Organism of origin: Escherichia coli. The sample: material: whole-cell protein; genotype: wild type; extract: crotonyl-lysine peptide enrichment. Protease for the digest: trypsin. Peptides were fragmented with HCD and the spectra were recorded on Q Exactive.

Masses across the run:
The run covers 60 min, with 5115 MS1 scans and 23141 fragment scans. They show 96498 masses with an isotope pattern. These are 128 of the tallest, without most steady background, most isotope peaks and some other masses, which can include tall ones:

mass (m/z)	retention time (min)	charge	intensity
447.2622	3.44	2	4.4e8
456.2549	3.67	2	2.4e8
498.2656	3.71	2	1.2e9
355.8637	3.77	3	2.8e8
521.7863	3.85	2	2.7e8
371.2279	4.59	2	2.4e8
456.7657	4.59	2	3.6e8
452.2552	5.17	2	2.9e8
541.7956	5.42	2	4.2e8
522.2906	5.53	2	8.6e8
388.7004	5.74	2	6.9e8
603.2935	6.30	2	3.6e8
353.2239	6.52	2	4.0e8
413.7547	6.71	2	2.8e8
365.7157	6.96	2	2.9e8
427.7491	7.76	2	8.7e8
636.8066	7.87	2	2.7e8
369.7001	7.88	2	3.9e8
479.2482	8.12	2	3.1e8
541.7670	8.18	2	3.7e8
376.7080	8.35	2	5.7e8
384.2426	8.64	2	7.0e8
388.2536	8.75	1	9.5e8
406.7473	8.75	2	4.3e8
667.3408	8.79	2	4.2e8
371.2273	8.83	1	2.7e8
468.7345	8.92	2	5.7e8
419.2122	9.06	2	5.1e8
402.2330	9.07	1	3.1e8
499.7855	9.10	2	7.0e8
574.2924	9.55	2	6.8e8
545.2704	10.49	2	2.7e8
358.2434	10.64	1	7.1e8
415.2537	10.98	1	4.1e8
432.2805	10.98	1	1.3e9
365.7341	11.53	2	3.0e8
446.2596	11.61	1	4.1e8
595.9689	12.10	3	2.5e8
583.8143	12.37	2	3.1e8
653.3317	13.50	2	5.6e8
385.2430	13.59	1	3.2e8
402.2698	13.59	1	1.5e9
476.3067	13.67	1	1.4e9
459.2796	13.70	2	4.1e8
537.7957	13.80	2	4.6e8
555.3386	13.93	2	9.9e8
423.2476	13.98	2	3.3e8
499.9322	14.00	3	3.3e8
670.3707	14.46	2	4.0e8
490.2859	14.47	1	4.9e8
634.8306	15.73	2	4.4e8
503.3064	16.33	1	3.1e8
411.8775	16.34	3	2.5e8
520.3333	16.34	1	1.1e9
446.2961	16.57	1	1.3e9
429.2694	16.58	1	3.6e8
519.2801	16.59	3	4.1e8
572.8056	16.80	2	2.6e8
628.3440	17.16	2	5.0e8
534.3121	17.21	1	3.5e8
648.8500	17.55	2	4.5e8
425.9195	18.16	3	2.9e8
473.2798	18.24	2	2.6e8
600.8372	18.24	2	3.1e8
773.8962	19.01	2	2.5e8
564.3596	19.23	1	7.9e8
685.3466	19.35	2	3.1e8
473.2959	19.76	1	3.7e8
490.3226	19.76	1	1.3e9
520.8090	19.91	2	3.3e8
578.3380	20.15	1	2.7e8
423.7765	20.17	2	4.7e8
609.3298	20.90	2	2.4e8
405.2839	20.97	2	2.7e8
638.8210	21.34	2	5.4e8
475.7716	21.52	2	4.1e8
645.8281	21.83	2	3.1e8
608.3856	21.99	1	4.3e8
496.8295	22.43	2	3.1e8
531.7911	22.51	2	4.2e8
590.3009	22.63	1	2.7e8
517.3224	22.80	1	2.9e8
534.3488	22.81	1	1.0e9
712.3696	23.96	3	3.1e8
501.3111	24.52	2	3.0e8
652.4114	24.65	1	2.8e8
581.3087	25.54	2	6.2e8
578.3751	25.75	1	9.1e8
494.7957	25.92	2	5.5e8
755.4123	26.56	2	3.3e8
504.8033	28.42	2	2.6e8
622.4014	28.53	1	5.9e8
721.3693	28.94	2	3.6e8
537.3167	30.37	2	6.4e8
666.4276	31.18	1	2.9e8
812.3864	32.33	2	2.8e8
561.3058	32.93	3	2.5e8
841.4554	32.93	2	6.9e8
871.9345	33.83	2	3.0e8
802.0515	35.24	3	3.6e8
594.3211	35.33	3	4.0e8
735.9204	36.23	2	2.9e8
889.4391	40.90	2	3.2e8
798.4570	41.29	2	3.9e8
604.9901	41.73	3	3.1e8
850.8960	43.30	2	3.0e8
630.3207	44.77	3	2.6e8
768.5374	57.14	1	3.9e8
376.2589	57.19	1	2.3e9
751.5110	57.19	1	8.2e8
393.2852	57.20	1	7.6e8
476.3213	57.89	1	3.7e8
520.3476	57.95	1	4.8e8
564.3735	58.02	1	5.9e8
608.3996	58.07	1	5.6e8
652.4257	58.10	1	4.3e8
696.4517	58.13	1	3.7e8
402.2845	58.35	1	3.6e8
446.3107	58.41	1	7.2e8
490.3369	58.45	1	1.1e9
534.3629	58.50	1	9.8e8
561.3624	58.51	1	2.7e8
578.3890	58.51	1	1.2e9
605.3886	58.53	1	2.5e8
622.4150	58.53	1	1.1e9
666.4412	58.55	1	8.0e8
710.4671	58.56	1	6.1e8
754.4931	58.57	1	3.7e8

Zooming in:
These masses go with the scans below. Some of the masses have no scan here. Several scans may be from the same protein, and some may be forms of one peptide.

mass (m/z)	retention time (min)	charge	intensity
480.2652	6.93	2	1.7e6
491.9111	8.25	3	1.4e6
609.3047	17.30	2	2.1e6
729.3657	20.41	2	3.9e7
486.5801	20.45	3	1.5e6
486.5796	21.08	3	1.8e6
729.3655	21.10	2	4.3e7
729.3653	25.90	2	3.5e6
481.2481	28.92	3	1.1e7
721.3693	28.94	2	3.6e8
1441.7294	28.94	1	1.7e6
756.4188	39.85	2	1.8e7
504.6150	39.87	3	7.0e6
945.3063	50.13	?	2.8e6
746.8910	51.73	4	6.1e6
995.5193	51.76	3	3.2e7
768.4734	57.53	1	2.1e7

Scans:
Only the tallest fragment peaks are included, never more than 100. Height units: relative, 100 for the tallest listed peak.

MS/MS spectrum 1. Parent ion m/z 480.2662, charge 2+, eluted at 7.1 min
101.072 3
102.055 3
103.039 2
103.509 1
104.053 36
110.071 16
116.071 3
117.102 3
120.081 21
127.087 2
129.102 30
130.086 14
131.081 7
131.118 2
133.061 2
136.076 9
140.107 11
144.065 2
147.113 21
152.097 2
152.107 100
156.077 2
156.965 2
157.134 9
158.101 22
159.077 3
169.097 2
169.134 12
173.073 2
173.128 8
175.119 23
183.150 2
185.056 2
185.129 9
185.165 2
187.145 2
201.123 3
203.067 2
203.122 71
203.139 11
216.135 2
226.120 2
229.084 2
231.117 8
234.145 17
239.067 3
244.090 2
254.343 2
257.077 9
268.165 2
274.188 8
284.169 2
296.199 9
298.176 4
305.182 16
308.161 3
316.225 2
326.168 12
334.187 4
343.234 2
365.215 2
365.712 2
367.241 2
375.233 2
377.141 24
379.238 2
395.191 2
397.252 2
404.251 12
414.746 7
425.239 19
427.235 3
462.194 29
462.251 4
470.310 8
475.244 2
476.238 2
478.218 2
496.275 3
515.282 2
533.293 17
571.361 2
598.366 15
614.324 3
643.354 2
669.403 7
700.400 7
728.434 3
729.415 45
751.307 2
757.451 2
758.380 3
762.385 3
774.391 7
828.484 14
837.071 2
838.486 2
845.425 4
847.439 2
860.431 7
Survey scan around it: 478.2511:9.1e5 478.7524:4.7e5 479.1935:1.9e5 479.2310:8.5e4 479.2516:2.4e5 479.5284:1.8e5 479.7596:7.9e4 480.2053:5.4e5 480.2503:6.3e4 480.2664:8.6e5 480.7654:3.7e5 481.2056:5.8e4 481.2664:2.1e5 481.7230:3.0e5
Candidates, best first:
- MVK[+68.0262]EVASK, probability 0.90
Explained peaks: 102.055 (imm(E)), 104.053 (imm(M)), 129.102 (y1-H2O), 130.086 (y1-NH3), 147.113 (y1), 203.122 (a2), 216.135 (y2-H2O), 231.117 (b2), 234.145 (y2), 305.182 (y3), 365.215 (y6++), 404.251 (y4), 414.746 (y7++), 425.239 (internal VK[+68.0262]E), 427.235 (b3), 496.275 (internal K[+68.0262]EVA), 515.282 (y5-H2O), 533.293 (y5), 729.415 (y6), 828.484 (y7)

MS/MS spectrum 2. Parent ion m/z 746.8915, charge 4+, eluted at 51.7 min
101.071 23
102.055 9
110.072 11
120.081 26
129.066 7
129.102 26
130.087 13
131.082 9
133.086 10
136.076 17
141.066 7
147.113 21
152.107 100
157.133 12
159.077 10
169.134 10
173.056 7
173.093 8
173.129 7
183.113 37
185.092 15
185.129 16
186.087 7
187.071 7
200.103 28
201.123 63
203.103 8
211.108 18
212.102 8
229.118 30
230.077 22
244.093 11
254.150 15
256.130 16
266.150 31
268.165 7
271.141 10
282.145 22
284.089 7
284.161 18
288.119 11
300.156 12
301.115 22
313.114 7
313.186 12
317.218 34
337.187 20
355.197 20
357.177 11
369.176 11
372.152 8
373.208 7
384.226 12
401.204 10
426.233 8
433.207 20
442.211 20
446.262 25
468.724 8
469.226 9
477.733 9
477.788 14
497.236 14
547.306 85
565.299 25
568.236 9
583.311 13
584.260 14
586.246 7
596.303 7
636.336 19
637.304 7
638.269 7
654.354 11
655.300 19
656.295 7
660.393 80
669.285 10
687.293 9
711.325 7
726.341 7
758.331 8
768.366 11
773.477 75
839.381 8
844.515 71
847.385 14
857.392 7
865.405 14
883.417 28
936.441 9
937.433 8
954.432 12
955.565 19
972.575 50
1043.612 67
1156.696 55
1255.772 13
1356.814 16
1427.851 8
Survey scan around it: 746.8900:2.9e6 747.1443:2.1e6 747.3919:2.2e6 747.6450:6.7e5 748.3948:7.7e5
Candidates, best first:
- EVASK[+68.0262]ANDAAGDGTTTATVLAQAIITEGLK, probability 0.99
Explained peaks: 101.071 (imm(Q)), 102.055 (a1), 129.066 (internal AG), 129.102 (y1-H2O), 130.087 (y1-NH3), 131.082 (internal AS-CO), 141.066 (internal AS-H2O), 147.113 (y1), 157.133 (internal LA-CO), 159.077 (internal AS), 173.056 (internal GD), 173.093 (internal TA), 185.092 (internal TT-H2O), 185.129 (internal LA), 186.087 (internal AN), 187.071 (internal DA), 200.103 (internal AQ), 201.123 (a2), 203.103 (internal TT), 211.108 (b2-H2O), 229.118 (b2), 230.077 (internal ND), 244.093 (internal AGD), 266.150 (internal SK[+68.0262]-H2O), 268.165 (internal K[+68.0262]A), 271.141 (internal AQA), 282.145 (b3-H2O), 284.161 (internal SK[+68.0262]), 288.119 (internal TEG), 300.156 (b3), 301.115 (internal AND), 313.186 (internal LAQ), 317.218 (y3), 337.187 (internal ASK[+68.0262]-H2O), 355.197 (internal ASK[+68.0262]), 369.176 (b4-H2O), 372.152 (internal ANDA), 373.208 (internal TATV), 384.226 (internal LAQA), 401.204 (internal ITEG), 426.233 (internal ASK[+68.0262]A), 433.207 (b8-H2O++), 442.211 (b8++), 446.262 (y4), 468.724 (b9-H2O++), 469.226 (b9-H2O++ M+1), 477.733 (b9++), 477.788 (y9-H2O++), 497.236 (internal K[+68.0262]AND), 547.306 (y5), 565.299 (b5-H2O), 583.311 (b5), 636.336 (b6-H2O), 660.393 (y6), 773.477 (y7), 844.515 (y8), 865.405 (b18++), 883.417 (b8), 936.441 (b9-H2O), 937.433 (b9-NH3), 972.575 (y9), 1043.612 (y10), 1156.696 (y11), 1255.772 (y12), 1356.814 (y13), 1427.851 (y14)

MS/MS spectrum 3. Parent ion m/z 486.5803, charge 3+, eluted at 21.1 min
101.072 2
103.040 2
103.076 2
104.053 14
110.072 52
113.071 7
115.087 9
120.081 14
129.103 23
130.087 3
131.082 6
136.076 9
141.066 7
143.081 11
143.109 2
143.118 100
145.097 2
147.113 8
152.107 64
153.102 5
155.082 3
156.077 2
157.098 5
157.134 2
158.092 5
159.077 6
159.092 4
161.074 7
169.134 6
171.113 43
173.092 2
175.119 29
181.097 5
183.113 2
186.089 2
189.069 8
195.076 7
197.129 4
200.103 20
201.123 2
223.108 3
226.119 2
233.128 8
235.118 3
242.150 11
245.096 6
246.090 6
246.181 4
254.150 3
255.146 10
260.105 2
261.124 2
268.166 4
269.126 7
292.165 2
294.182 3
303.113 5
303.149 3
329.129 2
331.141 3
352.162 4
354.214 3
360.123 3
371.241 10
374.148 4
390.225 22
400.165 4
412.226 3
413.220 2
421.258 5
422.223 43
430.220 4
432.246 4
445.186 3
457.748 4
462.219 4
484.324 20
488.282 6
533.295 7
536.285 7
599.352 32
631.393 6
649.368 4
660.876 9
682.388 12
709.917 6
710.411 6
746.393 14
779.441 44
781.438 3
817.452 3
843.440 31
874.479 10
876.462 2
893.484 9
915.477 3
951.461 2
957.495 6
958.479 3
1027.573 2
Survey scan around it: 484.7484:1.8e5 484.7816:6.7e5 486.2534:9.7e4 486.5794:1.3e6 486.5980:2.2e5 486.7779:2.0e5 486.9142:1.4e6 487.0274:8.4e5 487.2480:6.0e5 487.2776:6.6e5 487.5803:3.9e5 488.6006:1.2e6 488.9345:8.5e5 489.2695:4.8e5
Candidates, best first:
- AVAAGMNPM[+15.9949]DLK[+68.0262]R, probability 0.99
Explained peaks: 104.053 (imm(M)), 143.118 (a2), 153.102 (b2-H2O), 158.092 (y1-NH3), 171.113 (b2), 175.119 (y1), 200.103 (internal AAG), 242.150 (b3), 260.105 (internal AGM), 303.113 (internal GMN), 331.141 (internal AAGM), 354.214 (y2-NH3), 360.123 (internal PM[+15.9949]D), 371.241 (y2), 374.148 (internal AGMN), 390.225 (y6-CH4SO++), 400.165 (internal GMNP), 413.220 (y6-H2O++), 422.223 (y6++), 484.324 (y3), 599.352 (y4), 682.388 (y5-CH4SO), 746.393 (y5), 779.441 (y6-CH4SO), 843.440 (y6), 893.484 (y7-CH4SO)

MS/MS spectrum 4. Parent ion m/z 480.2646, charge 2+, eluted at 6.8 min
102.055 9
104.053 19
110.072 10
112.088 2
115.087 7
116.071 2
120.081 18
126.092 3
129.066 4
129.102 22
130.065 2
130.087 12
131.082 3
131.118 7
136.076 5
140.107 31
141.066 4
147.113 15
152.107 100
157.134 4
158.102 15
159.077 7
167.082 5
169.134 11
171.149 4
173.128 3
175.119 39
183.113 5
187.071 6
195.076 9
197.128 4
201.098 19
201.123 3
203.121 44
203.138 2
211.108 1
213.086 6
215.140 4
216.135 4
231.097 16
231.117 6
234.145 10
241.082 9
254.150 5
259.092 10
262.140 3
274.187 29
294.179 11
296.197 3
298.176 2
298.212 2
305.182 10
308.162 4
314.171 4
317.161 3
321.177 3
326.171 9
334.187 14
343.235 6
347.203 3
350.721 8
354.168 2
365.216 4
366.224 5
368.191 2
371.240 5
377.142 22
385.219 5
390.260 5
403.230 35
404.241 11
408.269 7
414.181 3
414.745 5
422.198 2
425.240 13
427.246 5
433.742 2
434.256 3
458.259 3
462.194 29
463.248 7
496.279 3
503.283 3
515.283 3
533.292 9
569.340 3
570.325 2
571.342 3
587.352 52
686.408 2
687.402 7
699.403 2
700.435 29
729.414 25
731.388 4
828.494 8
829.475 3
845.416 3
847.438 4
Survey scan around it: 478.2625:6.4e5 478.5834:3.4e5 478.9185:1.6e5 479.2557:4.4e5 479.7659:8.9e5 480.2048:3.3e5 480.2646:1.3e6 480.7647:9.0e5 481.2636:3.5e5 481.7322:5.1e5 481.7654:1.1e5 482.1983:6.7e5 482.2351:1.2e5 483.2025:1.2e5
Same precursor as scan 1 and at about the same time. Shared peaks include scan 1's b2, y1, y2, y3, y5, y6 and y7++.
Candidates, best first:
- MVK[+68.0262]EVASK, probability 0.75
- something unlisted, probability 0.25
Explained peaks: 102.055 (imm(E)), 104.053 (imm(M)), 129.102 (y1-H2O), 130.087 (y1-NH3), 147.113 (y1), 203.121 (a2), 216.135 (y2-H2O), 231.117 (b2), 234.145 (y2), 305.182 (y3), 414.745 (y7++), 515.283 (y5-H2O), 533.292 (y5), 729.414 (y6)

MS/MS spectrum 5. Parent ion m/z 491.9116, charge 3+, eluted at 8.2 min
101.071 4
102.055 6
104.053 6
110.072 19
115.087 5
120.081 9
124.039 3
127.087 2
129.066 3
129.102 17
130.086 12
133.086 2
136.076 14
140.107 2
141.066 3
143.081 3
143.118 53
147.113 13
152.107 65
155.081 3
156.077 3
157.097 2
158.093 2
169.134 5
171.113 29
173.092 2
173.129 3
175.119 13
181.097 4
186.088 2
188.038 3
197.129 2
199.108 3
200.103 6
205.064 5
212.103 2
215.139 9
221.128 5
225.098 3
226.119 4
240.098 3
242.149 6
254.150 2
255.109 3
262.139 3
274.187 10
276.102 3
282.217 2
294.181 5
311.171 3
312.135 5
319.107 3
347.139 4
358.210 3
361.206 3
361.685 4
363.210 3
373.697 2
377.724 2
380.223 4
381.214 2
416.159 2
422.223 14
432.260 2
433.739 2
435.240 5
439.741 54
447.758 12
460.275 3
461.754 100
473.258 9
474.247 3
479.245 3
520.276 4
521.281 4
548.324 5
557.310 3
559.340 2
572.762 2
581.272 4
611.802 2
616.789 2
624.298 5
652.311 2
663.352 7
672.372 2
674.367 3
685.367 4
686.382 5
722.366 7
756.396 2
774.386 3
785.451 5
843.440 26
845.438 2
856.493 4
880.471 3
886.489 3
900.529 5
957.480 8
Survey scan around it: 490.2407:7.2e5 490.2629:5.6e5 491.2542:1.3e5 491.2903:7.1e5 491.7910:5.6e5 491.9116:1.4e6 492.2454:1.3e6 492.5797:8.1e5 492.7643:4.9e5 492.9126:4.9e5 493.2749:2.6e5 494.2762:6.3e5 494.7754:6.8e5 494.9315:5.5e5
Relative to scan 3, this peptide measures about 15.99 Da heavier. Shared peaks include scan 3's b2, b3, y1, y6 and y6++.
Candidates, best first:
- AVAAGM[+15.9949]NPM[+15.9949]DLK[+68.0262]R, probability 0.99
Explained peaks: 104.053 (imm(M)), 143.118 (a2), 158.093 (y1-NH3), 171.113 (b2), 175.119 (y1), 200.103 (internal AAG), 242.149 (b3), 276.102 (internal AGM[+15.9949]), 319.107 (internal GM[+15.9949]N), 347.139 (internal AAGM[+15.9949]), 373.697 (y5++), 416.159 (internal GM[+15.9949]NP), 422.223 (y6++), 479.245 (y7++), 572.762 (y9-NH3++), 581.272 (y9++), 616.789 (y10++), 652.311 (y11++), 843.440 (y6), 957.480 (y7)

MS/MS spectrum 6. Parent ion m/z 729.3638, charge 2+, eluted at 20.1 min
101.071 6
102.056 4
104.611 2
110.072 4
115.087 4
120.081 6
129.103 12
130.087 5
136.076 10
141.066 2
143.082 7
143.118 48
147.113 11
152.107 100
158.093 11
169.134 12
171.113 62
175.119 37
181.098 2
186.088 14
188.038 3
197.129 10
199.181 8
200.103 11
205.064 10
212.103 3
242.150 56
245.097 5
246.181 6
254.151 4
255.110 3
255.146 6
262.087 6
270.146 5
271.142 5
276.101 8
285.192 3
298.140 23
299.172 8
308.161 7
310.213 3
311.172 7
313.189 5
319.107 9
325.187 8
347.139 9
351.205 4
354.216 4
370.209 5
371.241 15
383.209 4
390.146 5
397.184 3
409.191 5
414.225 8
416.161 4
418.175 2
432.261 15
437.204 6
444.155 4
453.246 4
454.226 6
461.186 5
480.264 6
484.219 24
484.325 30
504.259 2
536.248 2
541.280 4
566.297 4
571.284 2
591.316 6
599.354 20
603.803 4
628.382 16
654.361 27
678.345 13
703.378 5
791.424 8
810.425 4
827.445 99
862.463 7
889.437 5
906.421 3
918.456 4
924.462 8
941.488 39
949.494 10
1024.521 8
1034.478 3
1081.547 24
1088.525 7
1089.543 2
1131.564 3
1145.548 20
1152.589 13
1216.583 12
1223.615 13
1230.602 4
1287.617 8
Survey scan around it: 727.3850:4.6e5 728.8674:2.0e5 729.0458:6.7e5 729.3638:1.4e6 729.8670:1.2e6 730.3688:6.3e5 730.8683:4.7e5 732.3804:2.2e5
The same neutral mass as scan 3, in a different charge state. A modification may sit on another residue here, which would move the fragments between the two sites. The peaks in common include that scan's b2, b3, y1, y2, y3 and y4.
Candidates, best first:
- AVAAGM[+15.9949]NPMDLK[+68.0262]R, probability 0.99
Explained peaks: 115.087 (internal AA-CO), 143.082 (internal AA), 143.118 (a2), 158.093 (y1-NH3), 171.113 (b2), 175.119 (y1), 200.103 (internal AAG), 205.064 (internal GM[+15.9949]), 212.103 (internal NP), 242.150 (b3), 262.087 (internal M[+15.9949]N), 276.101 (internal AGM[+15.9949]), 285.192 (a4), 299.172 (internal VAAG), 310.213 (internal LK[+68.0262]), 313.189 (b4), 319.107 (internal GM[+15.9949]N), 347.139 (internal AAGM[+15.9949]), 354.216 (y2-NH3), 370.209 (b5), 371.241 (y2), 390.146 (internal AGM[+15.9949]N), 414.225 (y6++), 416.161 (internal GM[+15.9949]NP), 453.246 (b6-CH4SO), 484.325 (y3), 536.248 (y8-NH3++), 599.354 (y4), 810.425 (y6-NH3), 827.445 (y6), 924.462 (y7-NH3), 941.488 (y7), 1024.521 (y8-CH4SO), 1081.547 (y9-CH4SO), 1088.525 (y8), 1145.548 (y9), 1152.589 (y10-CH4SO), 1216.583 (y10), 1223.615 (y11-CH4SO), 1287.617 (y11)

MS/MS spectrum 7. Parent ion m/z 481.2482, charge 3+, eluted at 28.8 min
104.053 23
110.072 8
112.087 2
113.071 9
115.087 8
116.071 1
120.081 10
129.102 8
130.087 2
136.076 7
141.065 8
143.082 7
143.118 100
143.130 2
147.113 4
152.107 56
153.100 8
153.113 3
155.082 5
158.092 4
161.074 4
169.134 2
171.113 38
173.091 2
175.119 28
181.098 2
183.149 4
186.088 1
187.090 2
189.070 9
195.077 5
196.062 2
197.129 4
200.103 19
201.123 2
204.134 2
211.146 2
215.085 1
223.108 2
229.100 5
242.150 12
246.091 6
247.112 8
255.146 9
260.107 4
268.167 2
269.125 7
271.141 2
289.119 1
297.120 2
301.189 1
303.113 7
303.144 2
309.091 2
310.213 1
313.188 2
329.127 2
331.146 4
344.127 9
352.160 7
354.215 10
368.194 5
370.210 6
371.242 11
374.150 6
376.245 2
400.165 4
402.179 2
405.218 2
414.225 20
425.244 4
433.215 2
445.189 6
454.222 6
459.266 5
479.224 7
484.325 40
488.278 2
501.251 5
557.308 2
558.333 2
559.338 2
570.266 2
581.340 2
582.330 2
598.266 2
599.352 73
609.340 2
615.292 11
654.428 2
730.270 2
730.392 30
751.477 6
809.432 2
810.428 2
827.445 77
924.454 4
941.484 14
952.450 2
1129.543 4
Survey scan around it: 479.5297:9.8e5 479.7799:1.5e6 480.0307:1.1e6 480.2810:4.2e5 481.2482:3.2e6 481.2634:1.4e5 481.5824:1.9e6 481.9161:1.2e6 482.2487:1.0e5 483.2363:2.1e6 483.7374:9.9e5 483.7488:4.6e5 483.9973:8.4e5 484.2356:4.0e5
Against scan 6, this peptide measures about 15.99 Da lighter. Recurring here: that scan's b5, y1, y2, y3, y4, y6, y6++ and y7. Shifted by that mass: that scan's y9 to 1129.543.
Candidates, best first:
- AVAAGMNPMDLK[+68.0262]R, probability 0.99
Explained peaks: 104.053 (imm(M)), 112.087 (imm(R-NH3)), 115.087 (internal AA-CO), 143.082 (internal AA), 143.118 (a2), 153.100 (b2-H2O), 158.092 (y1-NH3), 161.074 (internal GM-CO), 171.113 (b2), 175.119 (y1), 189.070 (internal GM), 200.103 (internal AAG), 229.100 (internal PM), 242.150 (b3), 246.091 (internal MN), 260.107 (internal AGM), 303.113 (internal GMN), 310.213 (internal LK[+68.0262]), 313.188 (b4), 331.146 (internal AAGM), 344.127 (internal PMD), 354.215 (y2-NH3), 370.210 (b5), 371.242 (y2), 374.150 (internal AGMN), 400.165 (internal GMNP), 405.218 (y6-H2O++), 414.225 (y6++), 484.325 (y3), 501.251 (b6), 581.340 (y4-H2O), 582.330 (y4-NH3), 598.266 (b7-NH3), 599.352 (y4), 615.292 (b7), 730.392 (y5), 809.432 (y6-H2O), 827.445 (y6), 924.454 (y7-NH3), 941.484 (y7), 1129.543 (y9)

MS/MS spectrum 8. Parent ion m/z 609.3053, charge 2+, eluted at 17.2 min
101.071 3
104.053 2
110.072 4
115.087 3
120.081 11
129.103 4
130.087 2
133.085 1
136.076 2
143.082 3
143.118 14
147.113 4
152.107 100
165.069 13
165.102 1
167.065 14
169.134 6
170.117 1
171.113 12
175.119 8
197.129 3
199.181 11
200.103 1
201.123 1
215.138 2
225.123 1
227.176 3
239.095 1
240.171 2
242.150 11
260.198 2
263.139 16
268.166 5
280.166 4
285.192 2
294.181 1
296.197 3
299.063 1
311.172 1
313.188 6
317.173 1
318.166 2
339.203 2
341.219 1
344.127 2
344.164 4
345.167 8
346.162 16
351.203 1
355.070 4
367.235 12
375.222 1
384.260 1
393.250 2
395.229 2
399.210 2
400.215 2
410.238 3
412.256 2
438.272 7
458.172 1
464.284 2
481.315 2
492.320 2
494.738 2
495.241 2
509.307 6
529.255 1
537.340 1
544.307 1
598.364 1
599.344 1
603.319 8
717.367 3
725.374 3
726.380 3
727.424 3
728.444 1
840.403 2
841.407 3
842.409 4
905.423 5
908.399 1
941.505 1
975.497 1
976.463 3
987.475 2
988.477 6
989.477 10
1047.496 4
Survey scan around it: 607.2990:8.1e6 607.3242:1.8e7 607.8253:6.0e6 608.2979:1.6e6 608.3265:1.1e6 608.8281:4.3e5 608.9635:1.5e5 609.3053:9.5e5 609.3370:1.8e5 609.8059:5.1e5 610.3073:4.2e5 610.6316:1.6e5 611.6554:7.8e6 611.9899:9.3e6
Relative to scan 7, the neutral mass is about 224.13 Da lighter. The peaks in common include that scan's b2, b3 and b4. Shifted by that mass: scan 7's y2 to 147.113 (y1 here), y3 to 260.198 (y2 here), y4 to 375.222 (y3 here), y6 to 603.319 (y5 here), y7 to 717.367 (y6 here).
Candidates, best first:
- AVAAGMNPMDLK, probability 0.99
Explained peaks: 104.053 (imm(M)), 129.103 (y1-H2O), 130.087 (y1-NH3), 143.118 (a2), 147.113 (y1), 171.113 (b2), 242.150 (b3), 260.198 (y2), 285.192 (a4), 313.188 (b4), 375.222 (y3), 603.319 (y5), 717.367 (y6), 905.423 (y8), 976.463 (y9), 1047.496 (y10)

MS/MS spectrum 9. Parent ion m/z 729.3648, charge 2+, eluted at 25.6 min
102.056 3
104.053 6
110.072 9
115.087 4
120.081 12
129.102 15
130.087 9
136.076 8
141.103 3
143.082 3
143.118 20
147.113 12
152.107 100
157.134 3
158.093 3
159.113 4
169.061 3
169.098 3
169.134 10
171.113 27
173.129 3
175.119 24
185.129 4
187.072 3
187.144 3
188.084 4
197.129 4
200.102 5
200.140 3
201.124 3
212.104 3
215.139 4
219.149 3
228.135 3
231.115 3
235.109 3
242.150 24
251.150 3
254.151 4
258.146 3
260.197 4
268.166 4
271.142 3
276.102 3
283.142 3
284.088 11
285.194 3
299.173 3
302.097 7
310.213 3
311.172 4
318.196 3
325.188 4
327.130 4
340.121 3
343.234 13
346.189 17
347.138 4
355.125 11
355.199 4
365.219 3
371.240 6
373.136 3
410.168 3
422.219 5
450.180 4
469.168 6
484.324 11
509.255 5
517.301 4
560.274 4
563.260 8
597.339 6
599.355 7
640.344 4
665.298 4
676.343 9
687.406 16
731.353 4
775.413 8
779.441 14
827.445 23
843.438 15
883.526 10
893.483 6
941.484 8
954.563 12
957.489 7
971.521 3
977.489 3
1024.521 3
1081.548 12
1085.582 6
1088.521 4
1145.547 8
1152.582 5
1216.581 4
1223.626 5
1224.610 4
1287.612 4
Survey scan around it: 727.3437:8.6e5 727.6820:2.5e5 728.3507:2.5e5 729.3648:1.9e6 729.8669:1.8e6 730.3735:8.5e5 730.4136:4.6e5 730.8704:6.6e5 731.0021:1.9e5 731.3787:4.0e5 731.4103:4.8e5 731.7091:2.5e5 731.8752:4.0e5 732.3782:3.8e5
The same precursor as scan 6, but 6 min later. A modification may sit on another residue here, which would move the fragments between the two sites. Recurring here: scan 6's y1, y2, y3, y4, y8, y9, y10 and y11.
Candidates, best first:
- AVAAGMNPM[+15.9949]DLK[+68.0262]R, probability 0.50
- AVAAGM[+15.9949]NPMDLK[+68.0262]R, probability 0.45
Explained peaks (top candidate): 104.053 (imm(M)), 143.118 (a2), 158.093 (y1-NH3), 171.113 (b2), 175.119 (y1), 200.102 (internal AAG), 242.150 (b3), 299.173 (internal VAAG), 371.240 (y2), 422.219 (y6++), 484.324 (y3), 599.355 (y4), 779.441 (y6-CH4SO), 843.438 (y6), 893.483 (y7-CH4SO), 957.489 (y7), 1024.521 (y8-CH4SO), 1081.548 (y9-CH4SO), 1088.521 (y8), 1145.547 (y9), 1152.582 (y10-CH4SO), 1216.581 (y10), 1223.626 (y11-CH4SO), 1287.612 (y11)

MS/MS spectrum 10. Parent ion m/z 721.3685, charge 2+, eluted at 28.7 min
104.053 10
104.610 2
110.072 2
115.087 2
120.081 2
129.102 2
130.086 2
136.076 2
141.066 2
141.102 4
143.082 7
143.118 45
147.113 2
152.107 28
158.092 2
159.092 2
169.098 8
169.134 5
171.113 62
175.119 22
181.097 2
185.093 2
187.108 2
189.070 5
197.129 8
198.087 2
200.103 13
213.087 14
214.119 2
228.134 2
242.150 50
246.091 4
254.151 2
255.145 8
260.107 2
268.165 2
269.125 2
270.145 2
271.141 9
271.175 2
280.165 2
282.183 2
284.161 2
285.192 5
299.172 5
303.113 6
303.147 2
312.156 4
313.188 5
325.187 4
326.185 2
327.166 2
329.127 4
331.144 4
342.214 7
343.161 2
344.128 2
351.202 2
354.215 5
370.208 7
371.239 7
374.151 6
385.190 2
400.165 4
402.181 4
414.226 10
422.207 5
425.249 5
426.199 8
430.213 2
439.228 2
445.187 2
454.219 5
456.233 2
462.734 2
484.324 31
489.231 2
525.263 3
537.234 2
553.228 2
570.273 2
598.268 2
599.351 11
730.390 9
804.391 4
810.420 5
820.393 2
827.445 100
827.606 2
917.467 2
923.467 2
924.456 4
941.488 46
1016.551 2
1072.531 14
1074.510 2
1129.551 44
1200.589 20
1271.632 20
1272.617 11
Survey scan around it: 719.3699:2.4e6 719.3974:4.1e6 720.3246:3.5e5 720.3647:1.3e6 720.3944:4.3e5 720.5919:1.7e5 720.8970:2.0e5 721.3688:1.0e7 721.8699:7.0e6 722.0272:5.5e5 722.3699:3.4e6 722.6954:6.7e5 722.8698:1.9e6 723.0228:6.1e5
Same neutral mass as scan 7, in a different charge state and at about the same time. The peaks in common include that scan's y2, y3, y4, y5, y6, y6++, y7 and y9.
Candidates, best first:
- AVAAGMNPMDLK[+68.0262]R, probability 0.99
Explained peaks: 104.053 (imm(M)), 115.087 (internal AA-CO), 143.082 (internal AA), 143.118 (a2), 158.092 (y1-NH3), 171.113 (b2), 175.119 (y1), 189.070 (internal GM), 200.103 (internal AAG), 242.150 (b3), 246.091 (internal MN), 260.107 (internal AGM), 285.192 (a4), 299.172 (internal VAAG), 303.113 (internal GMN), 313.188 (b4), 331.144 (internal AAGM), 342.214 (a5), 344.128 (internal PMD), 354.215 (y2-NH3), 370.208 (b5), 371.239 (y2), 374.151 (internal AGMN), 400.165 (internal GMNP), 414.226 (y6++), 462.734 (y7-NH3++), 484.324 (y3), 598.268 (b7-NH3), 599.351 (y4), 730.390 (y5), 810.420 (y6-NH3), 827.445 (y6), 924.456 (y7-NH3), 941.488 (y7), 1072.531 (y8), 1129.551 (y9), 1200.589 (y10), 1271.632 (y11)

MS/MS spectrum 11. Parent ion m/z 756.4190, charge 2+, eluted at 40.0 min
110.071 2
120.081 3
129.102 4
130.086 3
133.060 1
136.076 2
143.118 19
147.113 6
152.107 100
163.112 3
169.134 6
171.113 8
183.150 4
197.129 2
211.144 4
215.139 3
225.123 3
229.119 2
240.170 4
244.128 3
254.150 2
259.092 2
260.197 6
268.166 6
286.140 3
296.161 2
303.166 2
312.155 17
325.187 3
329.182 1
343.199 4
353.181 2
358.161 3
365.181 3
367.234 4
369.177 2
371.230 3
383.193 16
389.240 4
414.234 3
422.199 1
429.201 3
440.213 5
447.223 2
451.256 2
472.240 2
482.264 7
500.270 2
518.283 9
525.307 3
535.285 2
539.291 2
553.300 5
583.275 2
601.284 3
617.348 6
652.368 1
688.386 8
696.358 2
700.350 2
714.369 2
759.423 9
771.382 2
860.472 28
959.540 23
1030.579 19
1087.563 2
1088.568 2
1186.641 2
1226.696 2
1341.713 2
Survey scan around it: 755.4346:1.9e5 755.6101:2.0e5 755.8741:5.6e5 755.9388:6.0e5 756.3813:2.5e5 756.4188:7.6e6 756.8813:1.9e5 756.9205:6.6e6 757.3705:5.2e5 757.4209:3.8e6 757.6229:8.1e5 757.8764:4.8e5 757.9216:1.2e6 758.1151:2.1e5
Candidates, best first:
- GIDK[+68.0262]AVTAAVEELK, probability 0.99
Explained peaks: 129.102 (y1-H2O), 130.086 (y1-NH3), 143.118 (a2), 147.113 (y1), 171.113 (b2), 229.119 (internal ID), 240.170 (internal K[+68.0262]A-CO), 244.128 (internal TAA), 259.092 (internal EE), 260.197 (y2), 268.166 (internal K[+68.0262]A), 286.140 (b3), 312.155 (internal DK[+68.0262]), 343.199 (internal AVTA), 358.161 (internal VEE), 367.234 (internal K[+68.0262]AV), 371.230 (y3-H2O), 383.193 (internal DK[+68.0262]A), 389.240 (y3), 429.201 (internal AVEE), 482.264 (b4), 500.270 (y4-H2O), 518.283 (y4), 525.307 (a5), 535.285 (b5-H2O), 553.300 (b5), 617.348 (y5), 652.368 (b6), 688.386 (y6), 759.423 (y7), 860.472 (y8), 959.540 (y9), 1030.579 (y10), 1226.696 (y11), 1341.713 (y12)

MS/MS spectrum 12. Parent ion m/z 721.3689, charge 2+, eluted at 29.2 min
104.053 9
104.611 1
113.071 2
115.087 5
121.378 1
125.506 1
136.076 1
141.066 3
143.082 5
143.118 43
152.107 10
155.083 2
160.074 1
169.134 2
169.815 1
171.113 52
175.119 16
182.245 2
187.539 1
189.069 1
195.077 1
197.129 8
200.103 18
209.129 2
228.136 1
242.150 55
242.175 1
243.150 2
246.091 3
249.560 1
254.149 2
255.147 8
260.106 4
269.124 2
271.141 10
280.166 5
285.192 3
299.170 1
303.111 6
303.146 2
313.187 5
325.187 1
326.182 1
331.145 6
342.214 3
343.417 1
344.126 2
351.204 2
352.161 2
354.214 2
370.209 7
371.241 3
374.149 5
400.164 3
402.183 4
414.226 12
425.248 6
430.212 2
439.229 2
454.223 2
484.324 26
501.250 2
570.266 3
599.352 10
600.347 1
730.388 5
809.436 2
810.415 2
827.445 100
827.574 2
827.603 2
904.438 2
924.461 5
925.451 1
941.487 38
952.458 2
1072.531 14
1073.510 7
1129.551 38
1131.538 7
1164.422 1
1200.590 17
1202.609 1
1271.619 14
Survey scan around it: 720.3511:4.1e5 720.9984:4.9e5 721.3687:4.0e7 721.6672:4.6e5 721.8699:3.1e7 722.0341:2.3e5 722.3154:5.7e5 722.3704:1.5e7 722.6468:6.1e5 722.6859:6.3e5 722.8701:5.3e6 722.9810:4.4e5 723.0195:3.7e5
The same neutral mass as scan 7, in a different charge state and at about the same time. Recurring here: that scan's y2, y3, y4, y5, y6, y6++, y7 and y9.
Candidates, best first:
- AVAAGMNPMDLK[+68.0262]R, probability 0.99
Explained peaks: 104.053 (imm(M)), 115.087 (internal AA-CO), 143.082 (internal AA), 143.118 (a2), 171.113 (b2), 175.119 (y1), 189.069 (internal GM), 200.103 (internal AAG), 242.150 (b3), 246.091 (internal MN), 260.106 (internal AGM), 285.192 (a4), 299.170 (internal VAAG), 303.111 (internal GMN), 313.187 (b4), 331.145 (internal AAGM), 342.214 (a5), 344.126 (internal PMD), 354.214 (y2-NH3), 370.209 (b5), 371.241 (y2), 374.149 (internal AGMN), 400.164 (internal GMNP), 414.226 (y6++), 484.324 (y3), 501.250 (b6), 599.352 (y4), 730.388 (y5), 809.436 (y6-H2O), 810.415 (y6-NH3), 827.445 (y6), 924.461 (y7-NH3), 941.487 (y7), 1072.531 (y8), 1129.551 (y9), 1200.590 (y10), 1271.619 (y11)

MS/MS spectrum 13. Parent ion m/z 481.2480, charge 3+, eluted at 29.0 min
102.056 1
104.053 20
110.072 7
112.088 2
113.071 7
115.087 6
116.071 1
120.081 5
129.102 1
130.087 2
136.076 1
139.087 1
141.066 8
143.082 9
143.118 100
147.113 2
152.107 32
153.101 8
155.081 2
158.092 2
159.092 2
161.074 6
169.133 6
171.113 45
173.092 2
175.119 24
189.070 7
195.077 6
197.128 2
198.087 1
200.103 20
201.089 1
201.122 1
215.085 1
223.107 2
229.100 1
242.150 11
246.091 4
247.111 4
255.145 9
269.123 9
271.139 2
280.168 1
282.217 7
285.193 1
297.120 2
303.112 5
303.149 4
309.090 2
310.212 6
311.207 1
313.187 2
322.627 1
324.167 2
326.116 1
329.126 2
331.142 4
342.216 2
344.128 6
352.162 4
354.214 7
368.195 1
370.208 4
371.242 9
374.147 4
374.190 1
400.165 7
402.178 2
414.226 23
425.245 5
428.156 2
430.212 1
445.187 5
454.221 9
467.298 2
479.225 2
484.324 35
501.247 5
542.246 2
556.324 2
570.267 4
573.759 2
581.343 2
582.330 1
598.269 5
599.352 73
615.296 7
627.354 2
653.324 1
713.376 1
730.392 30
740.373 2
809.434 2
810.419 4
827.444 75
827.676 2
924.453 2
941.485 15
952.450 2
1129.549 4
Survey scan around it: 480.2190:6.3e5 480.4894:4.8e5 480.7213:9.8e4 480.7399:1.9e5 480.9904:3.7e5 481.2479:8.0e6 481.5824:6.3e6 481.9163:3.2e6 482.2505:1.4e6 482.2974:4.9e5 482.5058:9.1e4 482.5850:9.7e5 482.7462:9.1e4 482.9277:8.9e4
The same neutral mass as scan 10, in a different charge state and at about the same time. Shared peaks include that scan's y2, y3, y4, y5, y6, y6++, y7 and y9.
Candidates, best first:
- AVAAGMNPMDLK[+68.0262]R, probability 0.99
Explained peaks: 104.053 (imm(M)), 112.088 (imm(R-NH3)), 115.087 (internal AA-CO), 143.082 (internal AA), 143.118 (a2), 153.101 (b2-H2O), 158.092 (y1-NH3), 161.074 (internal GM-CO), 171.113 (b2), 175.119 (y1), 189.070 (internal GM), 200.103 (internal AAG), 229.100 (internal PM), 242.150 (b3), 246.091 (internal MN), 282.217 (internal LK[+68.0262]-CO), 285.193 (a4), 303.112 (internal GMN), 310.212 (internal LK[+68.0262]), 313.187 (b4), 331.142 (internal AAGM), 342.216 (a5), 344.128 (internal PMD), 354.214 (y2-NH3), 370.208 (b5), 371.242 (y2), 374.147 (internal AGMN), 400.165 (internal GMNP), 414.226 (y6++), 467.298 (y3-NH3), 484.324 (y3), 501.247 (b6), 581.343 (y4-H2O), 582.330 (y4-NH3), 598.269 (b7-NH3), 599.352 (y4), 615.296 (b7), 730.392 (y5), 809.434 (y6-H2O), 810.419 (y6-NH3), 827.444 (y6), 924.453 (y7-NH3), 941.485 (y7), 1129.549 (y9)

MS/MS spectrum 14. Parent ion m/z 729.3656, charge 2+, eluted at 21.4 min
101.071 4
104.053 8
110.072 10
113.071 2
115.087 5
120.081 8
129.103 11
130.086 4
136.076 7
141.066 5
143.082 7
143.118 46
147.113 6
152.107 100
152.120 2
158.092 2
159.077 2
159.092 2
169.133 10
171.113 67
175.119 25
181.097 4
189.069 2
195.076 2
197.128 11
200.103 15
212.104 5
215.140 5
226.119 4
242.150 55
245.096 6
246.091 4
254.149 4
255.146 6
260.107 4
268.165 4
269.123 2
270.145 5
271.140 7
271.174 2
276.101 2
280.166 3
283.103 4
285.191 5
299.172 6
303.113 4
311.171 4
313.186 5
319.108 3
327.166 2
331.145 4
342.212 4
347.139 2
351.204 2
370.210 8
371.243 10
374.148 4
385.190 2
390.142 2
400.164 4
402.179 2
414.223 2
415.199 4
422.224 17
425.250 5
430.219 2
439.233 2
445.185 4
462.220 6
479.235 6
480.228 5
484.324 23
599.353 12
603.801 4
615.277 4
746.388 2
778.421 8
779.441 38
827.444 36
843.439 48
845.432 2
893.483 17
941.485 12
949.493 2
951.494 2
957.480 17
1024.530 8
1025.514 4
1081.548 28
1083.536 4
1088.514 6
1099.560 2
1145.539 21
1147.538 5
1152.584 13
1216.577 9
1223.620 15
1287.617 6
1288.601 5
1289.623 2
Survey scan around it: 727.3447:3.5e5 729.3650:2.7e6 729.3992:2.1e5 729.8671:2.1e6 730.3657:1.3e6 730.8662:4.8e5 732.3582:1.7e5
Same neutral mass as scan 3, in a different charge state and at about the same time. The peaks in common include scan 3's b3, y1, y2, y3, y4, y5, y6 and y6++.
Candidates, best first:
- AVAAGMNPM[+15.9949]DLK[+68.0262]R, probability 0.95
Explained peaks: 104.053 (imm(M)), 143.118 (a2), 158.092 (y1-NH3), 171.113 (b2), 175.119 (y1), 200.103 (internal AAG), 242.150 (b3), 260.107 (internal AGM), 285.191 (a4), 299.172 (internal VAAG), 303.113 (internal GMN), 313.186 (b4), 331.145 (internal AAGM), 342.212 (a5), 370.210 (b5), 371.243 (y2), 374.148 (internal AGMN), 400.164 (internal GMNP), 422.224 (y6++), 484.324 (y3), 599.353 (y4), 746.388 (y5), 779.441 (y6-CH4SO), 843.439 (y6), 893.483 (y7-CH4SO), 957.480 (y7), 1024.530 (y8-CH4SO), 1081.548 (y9-CH4SO), 1088.514 (y8), 1145.539 (y9), 1152.584 (y10-CH4SO), 1216.577 (y10), 1223.620 (y11-CH4SO), 1287.617 (y11)

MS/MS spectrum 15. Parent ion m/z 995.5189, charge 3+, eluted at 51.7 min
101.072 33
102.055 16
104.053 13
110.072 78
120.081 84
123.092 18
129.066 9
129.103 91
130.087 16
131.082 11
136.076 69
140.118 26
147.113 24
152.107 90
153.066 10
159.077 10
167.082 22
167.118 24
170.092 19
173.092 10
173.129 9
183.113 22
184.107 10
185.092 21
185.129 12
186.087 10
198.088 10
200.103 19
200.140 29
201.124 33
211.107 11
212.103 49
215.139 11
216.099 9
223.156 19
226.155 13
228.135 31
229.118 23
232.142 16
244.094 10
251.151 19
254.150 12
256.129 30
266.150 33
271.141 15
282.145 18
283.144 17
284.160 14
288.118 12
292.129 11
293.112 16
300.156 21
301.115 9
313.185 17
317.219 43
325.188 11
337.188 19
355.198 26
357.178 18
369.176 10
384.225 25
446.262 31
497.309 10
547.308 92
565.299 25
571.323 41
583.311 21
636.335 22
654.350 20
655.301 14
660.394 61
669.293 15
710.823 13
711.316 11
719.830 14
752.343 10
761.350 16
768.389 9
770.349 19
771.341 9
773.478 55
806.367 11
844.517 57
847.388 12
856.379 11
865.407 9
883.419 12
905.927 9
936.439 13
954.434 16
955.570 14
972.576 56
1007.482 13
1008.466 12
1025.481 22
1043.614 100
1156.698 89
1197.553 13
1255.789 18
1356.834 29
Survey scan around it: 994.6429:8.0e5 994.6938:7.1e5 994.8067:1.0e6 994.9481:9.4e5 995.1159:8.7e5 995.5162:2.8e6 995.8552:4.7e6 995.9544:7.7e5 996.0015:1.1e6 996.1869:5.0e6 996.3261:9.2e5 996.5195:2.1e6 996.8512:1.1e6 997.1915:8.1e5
Same neutral mass as scan 2, at another charge and at about the same time. Shared peaks include scan 2's y4, y5, y6, y7, y8, y9, y10 and y11.
Candidates, best first:
- EVASK[+68.0262]ANDAAGDGTTTATVLAQAIITEGLK, probability 0.99
Explained peaks: 101.072 (imm(Q)), 102.055 (a1), 129.066 (internal AG), 129.103 (y1-H2O), 130.087 (y1-NH3), 131.082 (internal AS-CO), 147.113 (y1), 159.077 (internal AS), 173.092 (internal TA), 185.129 (internal LA), 186.087 (internal AN), 200.103 (internal AQ), 201.124 (a2), 211.107 (b2-H2O), 215.139 (internal IT), 229.118 (b2), 244.094 (internal AGD), 266.150 (internal SK[+68.0262]-H2O), 271.141 (internal AQA), 282.145 (b3-H2O), 284.160 (internal SK[+68.0262]), 288.118 (internal TEG), 300.156 (b3), 301.115 (internal AND), 317.219 (y3), 337.188 (internal ASK[+68.0262]-H2O), 355.198 (internal ASK[+68.0262]), 369.176 (b4-H2O), 384.225 (internal LAQA), 446.262 (y4), 547.308 (y5), 565.299 (b5-H2O), 583.311 (b5), 636.335 (b6-H2O), 654.350 (b6), 660.394 (y6), 719.830 (b15-H2O++), 768.389 (b7), 770.349 (b16-H2O++), 773.478 (y7), 806.367 (b17-NH3++), 844.517 (y8), 865.407 (b18++), 883.419 (b8), 905.927 (b19-H2O++), 936.439 (b9-H2O), 972.576 (y9), 1007.482 (b10-H2O), 1008.466 (b10-NH3), 1025.481 (b10), 1043.614 (y10), 1156.698 (y11), 1197.553 (b12)

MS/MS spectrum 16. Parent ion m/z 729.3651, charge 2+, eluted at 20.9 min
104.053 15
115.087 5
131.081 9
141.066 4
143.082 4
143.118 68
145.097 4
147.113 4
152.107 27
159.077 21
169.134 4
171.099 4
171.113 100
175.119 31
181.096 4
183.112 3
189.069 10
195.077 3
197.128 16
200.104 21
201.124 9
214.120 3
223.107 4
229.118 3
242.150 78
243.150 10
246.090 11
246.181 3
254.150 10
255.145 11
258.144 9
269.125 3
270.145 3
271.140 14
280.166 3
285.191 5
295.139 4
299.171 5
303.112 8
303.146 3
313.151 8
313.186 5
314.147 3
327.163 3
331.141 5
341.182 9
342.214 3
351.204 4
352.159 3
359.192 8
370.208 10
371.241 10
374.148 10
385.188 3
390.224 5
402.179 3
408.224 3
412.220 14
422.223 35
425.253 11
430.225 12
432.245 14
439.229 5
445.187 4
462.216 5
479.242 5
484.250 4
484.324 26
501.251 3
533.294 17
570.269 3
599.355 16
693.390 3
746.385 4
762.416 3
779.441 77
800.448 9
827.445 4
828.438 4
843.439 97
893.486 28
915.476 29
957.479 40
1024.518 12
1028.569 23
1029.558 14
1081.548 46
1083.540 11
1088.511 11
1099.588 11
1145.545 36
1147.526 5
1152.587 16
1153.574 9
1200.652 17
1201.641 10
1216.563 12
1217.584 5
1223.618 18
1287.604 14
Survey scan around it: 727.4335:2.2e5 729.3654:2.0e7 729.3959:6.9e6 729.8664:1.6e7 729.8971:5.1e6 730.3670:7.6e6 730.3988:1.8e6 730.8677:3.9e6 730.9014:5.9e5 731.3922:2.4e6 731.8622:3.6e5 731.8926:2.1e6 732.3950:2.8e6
The same precursor as scan 14. The peaks in common include that scan's y5, y6, y6++, y7, y8, y9, y10 and y11.
Candidates, best first:
- AVAAGMNPM[+15.9949]DLK[+68.0262]R, probability 0.99
Explained peaks: 104.053 (imm(M)), 115.087 (internal AA-CO), 143.082 (internal AA), 143.118 (a2), 171.113 (b2), 175.119 (y1), 189.069 (internal GM), 200.104 (internal AAG), 201.124 (internal DL-CO), 229.118 (internal DL), 242.150 (b3), 246.090 (internal MN), 285.191 (a4), 299.171 (internal VAAG), 303.112 (internal GMN), 313.186 (b4), 331.141 (internal AAGM), 342.214 (a5), 370.208 (b5), 371.241 (y2), 374.148 (internal AGMN), 390.224 (y6-CH4SO++), 422.223 (y6++), 479.242 (y7++), 484.324 (y3), 501.251 (b6), 599.355 (y4), 746.385 (y5), 779.441 (y6-CH4SO), 843.439 (y6), 893.486 (y7-CH4SO), 957.479 (y7), 1024.518 (y8-CH4SO), 1081.548 (y9-CH4SO), 1088.511 (y8), 1145.545 (y9), 1152.587 (y10-CH4SO), 1216.563 (y10), 1223.618 (y11-CH4SO), 1287.604 (y11)

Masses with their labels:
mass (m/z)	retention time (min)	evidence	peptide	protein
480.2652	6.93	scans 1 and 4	MVK[+68.0262]EVASK	groEL
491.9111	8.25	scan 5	AVAAGM[+15.9949]NPM[+15.9949]DLK[+68.0262]R	groEL
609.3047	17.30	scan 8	AVAAGMNPMDLK	groEL
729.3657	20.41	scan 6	AVAAGM[+15.9949]NPMDLK[+68.0262]R	groEL
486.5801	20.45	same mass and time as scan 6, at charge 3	AVAAGM[+15.9949]NPMDLK[+68.0262]R	groEL
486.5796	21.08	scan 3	AVAAGMNPM[+15.9949]DLK[+68.0262]R	groEL
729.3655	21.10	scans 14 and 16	AVAAGMNPM[+15.9949]DLK[+68.0262]R	groEL
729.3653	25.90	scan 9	AVAAGMNPM[+15.9949]DLK[+68.0262]R (site uncertain)	groEL
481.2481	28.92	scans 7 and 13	AVAAGMNPMDLK[+68.0262]R	groEL
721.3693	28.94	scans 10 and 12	AVAAGMNPMDLK[+68.0262]R	groEL
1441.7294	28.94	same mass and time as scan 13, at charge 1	AVAAGMNPMDLK[+68.0262]R	groEL
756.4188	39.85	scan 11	GIDK[+68.0262]AVTAAVEELK	groEL
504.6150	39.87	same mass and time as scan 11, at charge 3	GIDK[+68.0262]AVTAAVEELK	groEL
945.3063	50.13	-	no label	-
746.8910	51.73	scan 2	EVASK[+68.0262]ANDAAGDGTTTATVLAQAIITEGLK	groEL
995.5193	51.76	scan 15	EVASK[+68.0262]ANDAAGDGTTTATVLAQAIITEGLK	groEL
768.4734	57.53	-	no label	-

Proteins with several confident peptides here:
- Scans 1, 2, 3, 5, 6, 7, 8, 9, 10, 11, 12, 13, 14, 15 and 16: 5 peptides of Chaperonin GroEL (groEL, P0A6F7). These scans cover residues 73-132 of its 548 residues. Scan 4 may belong here too.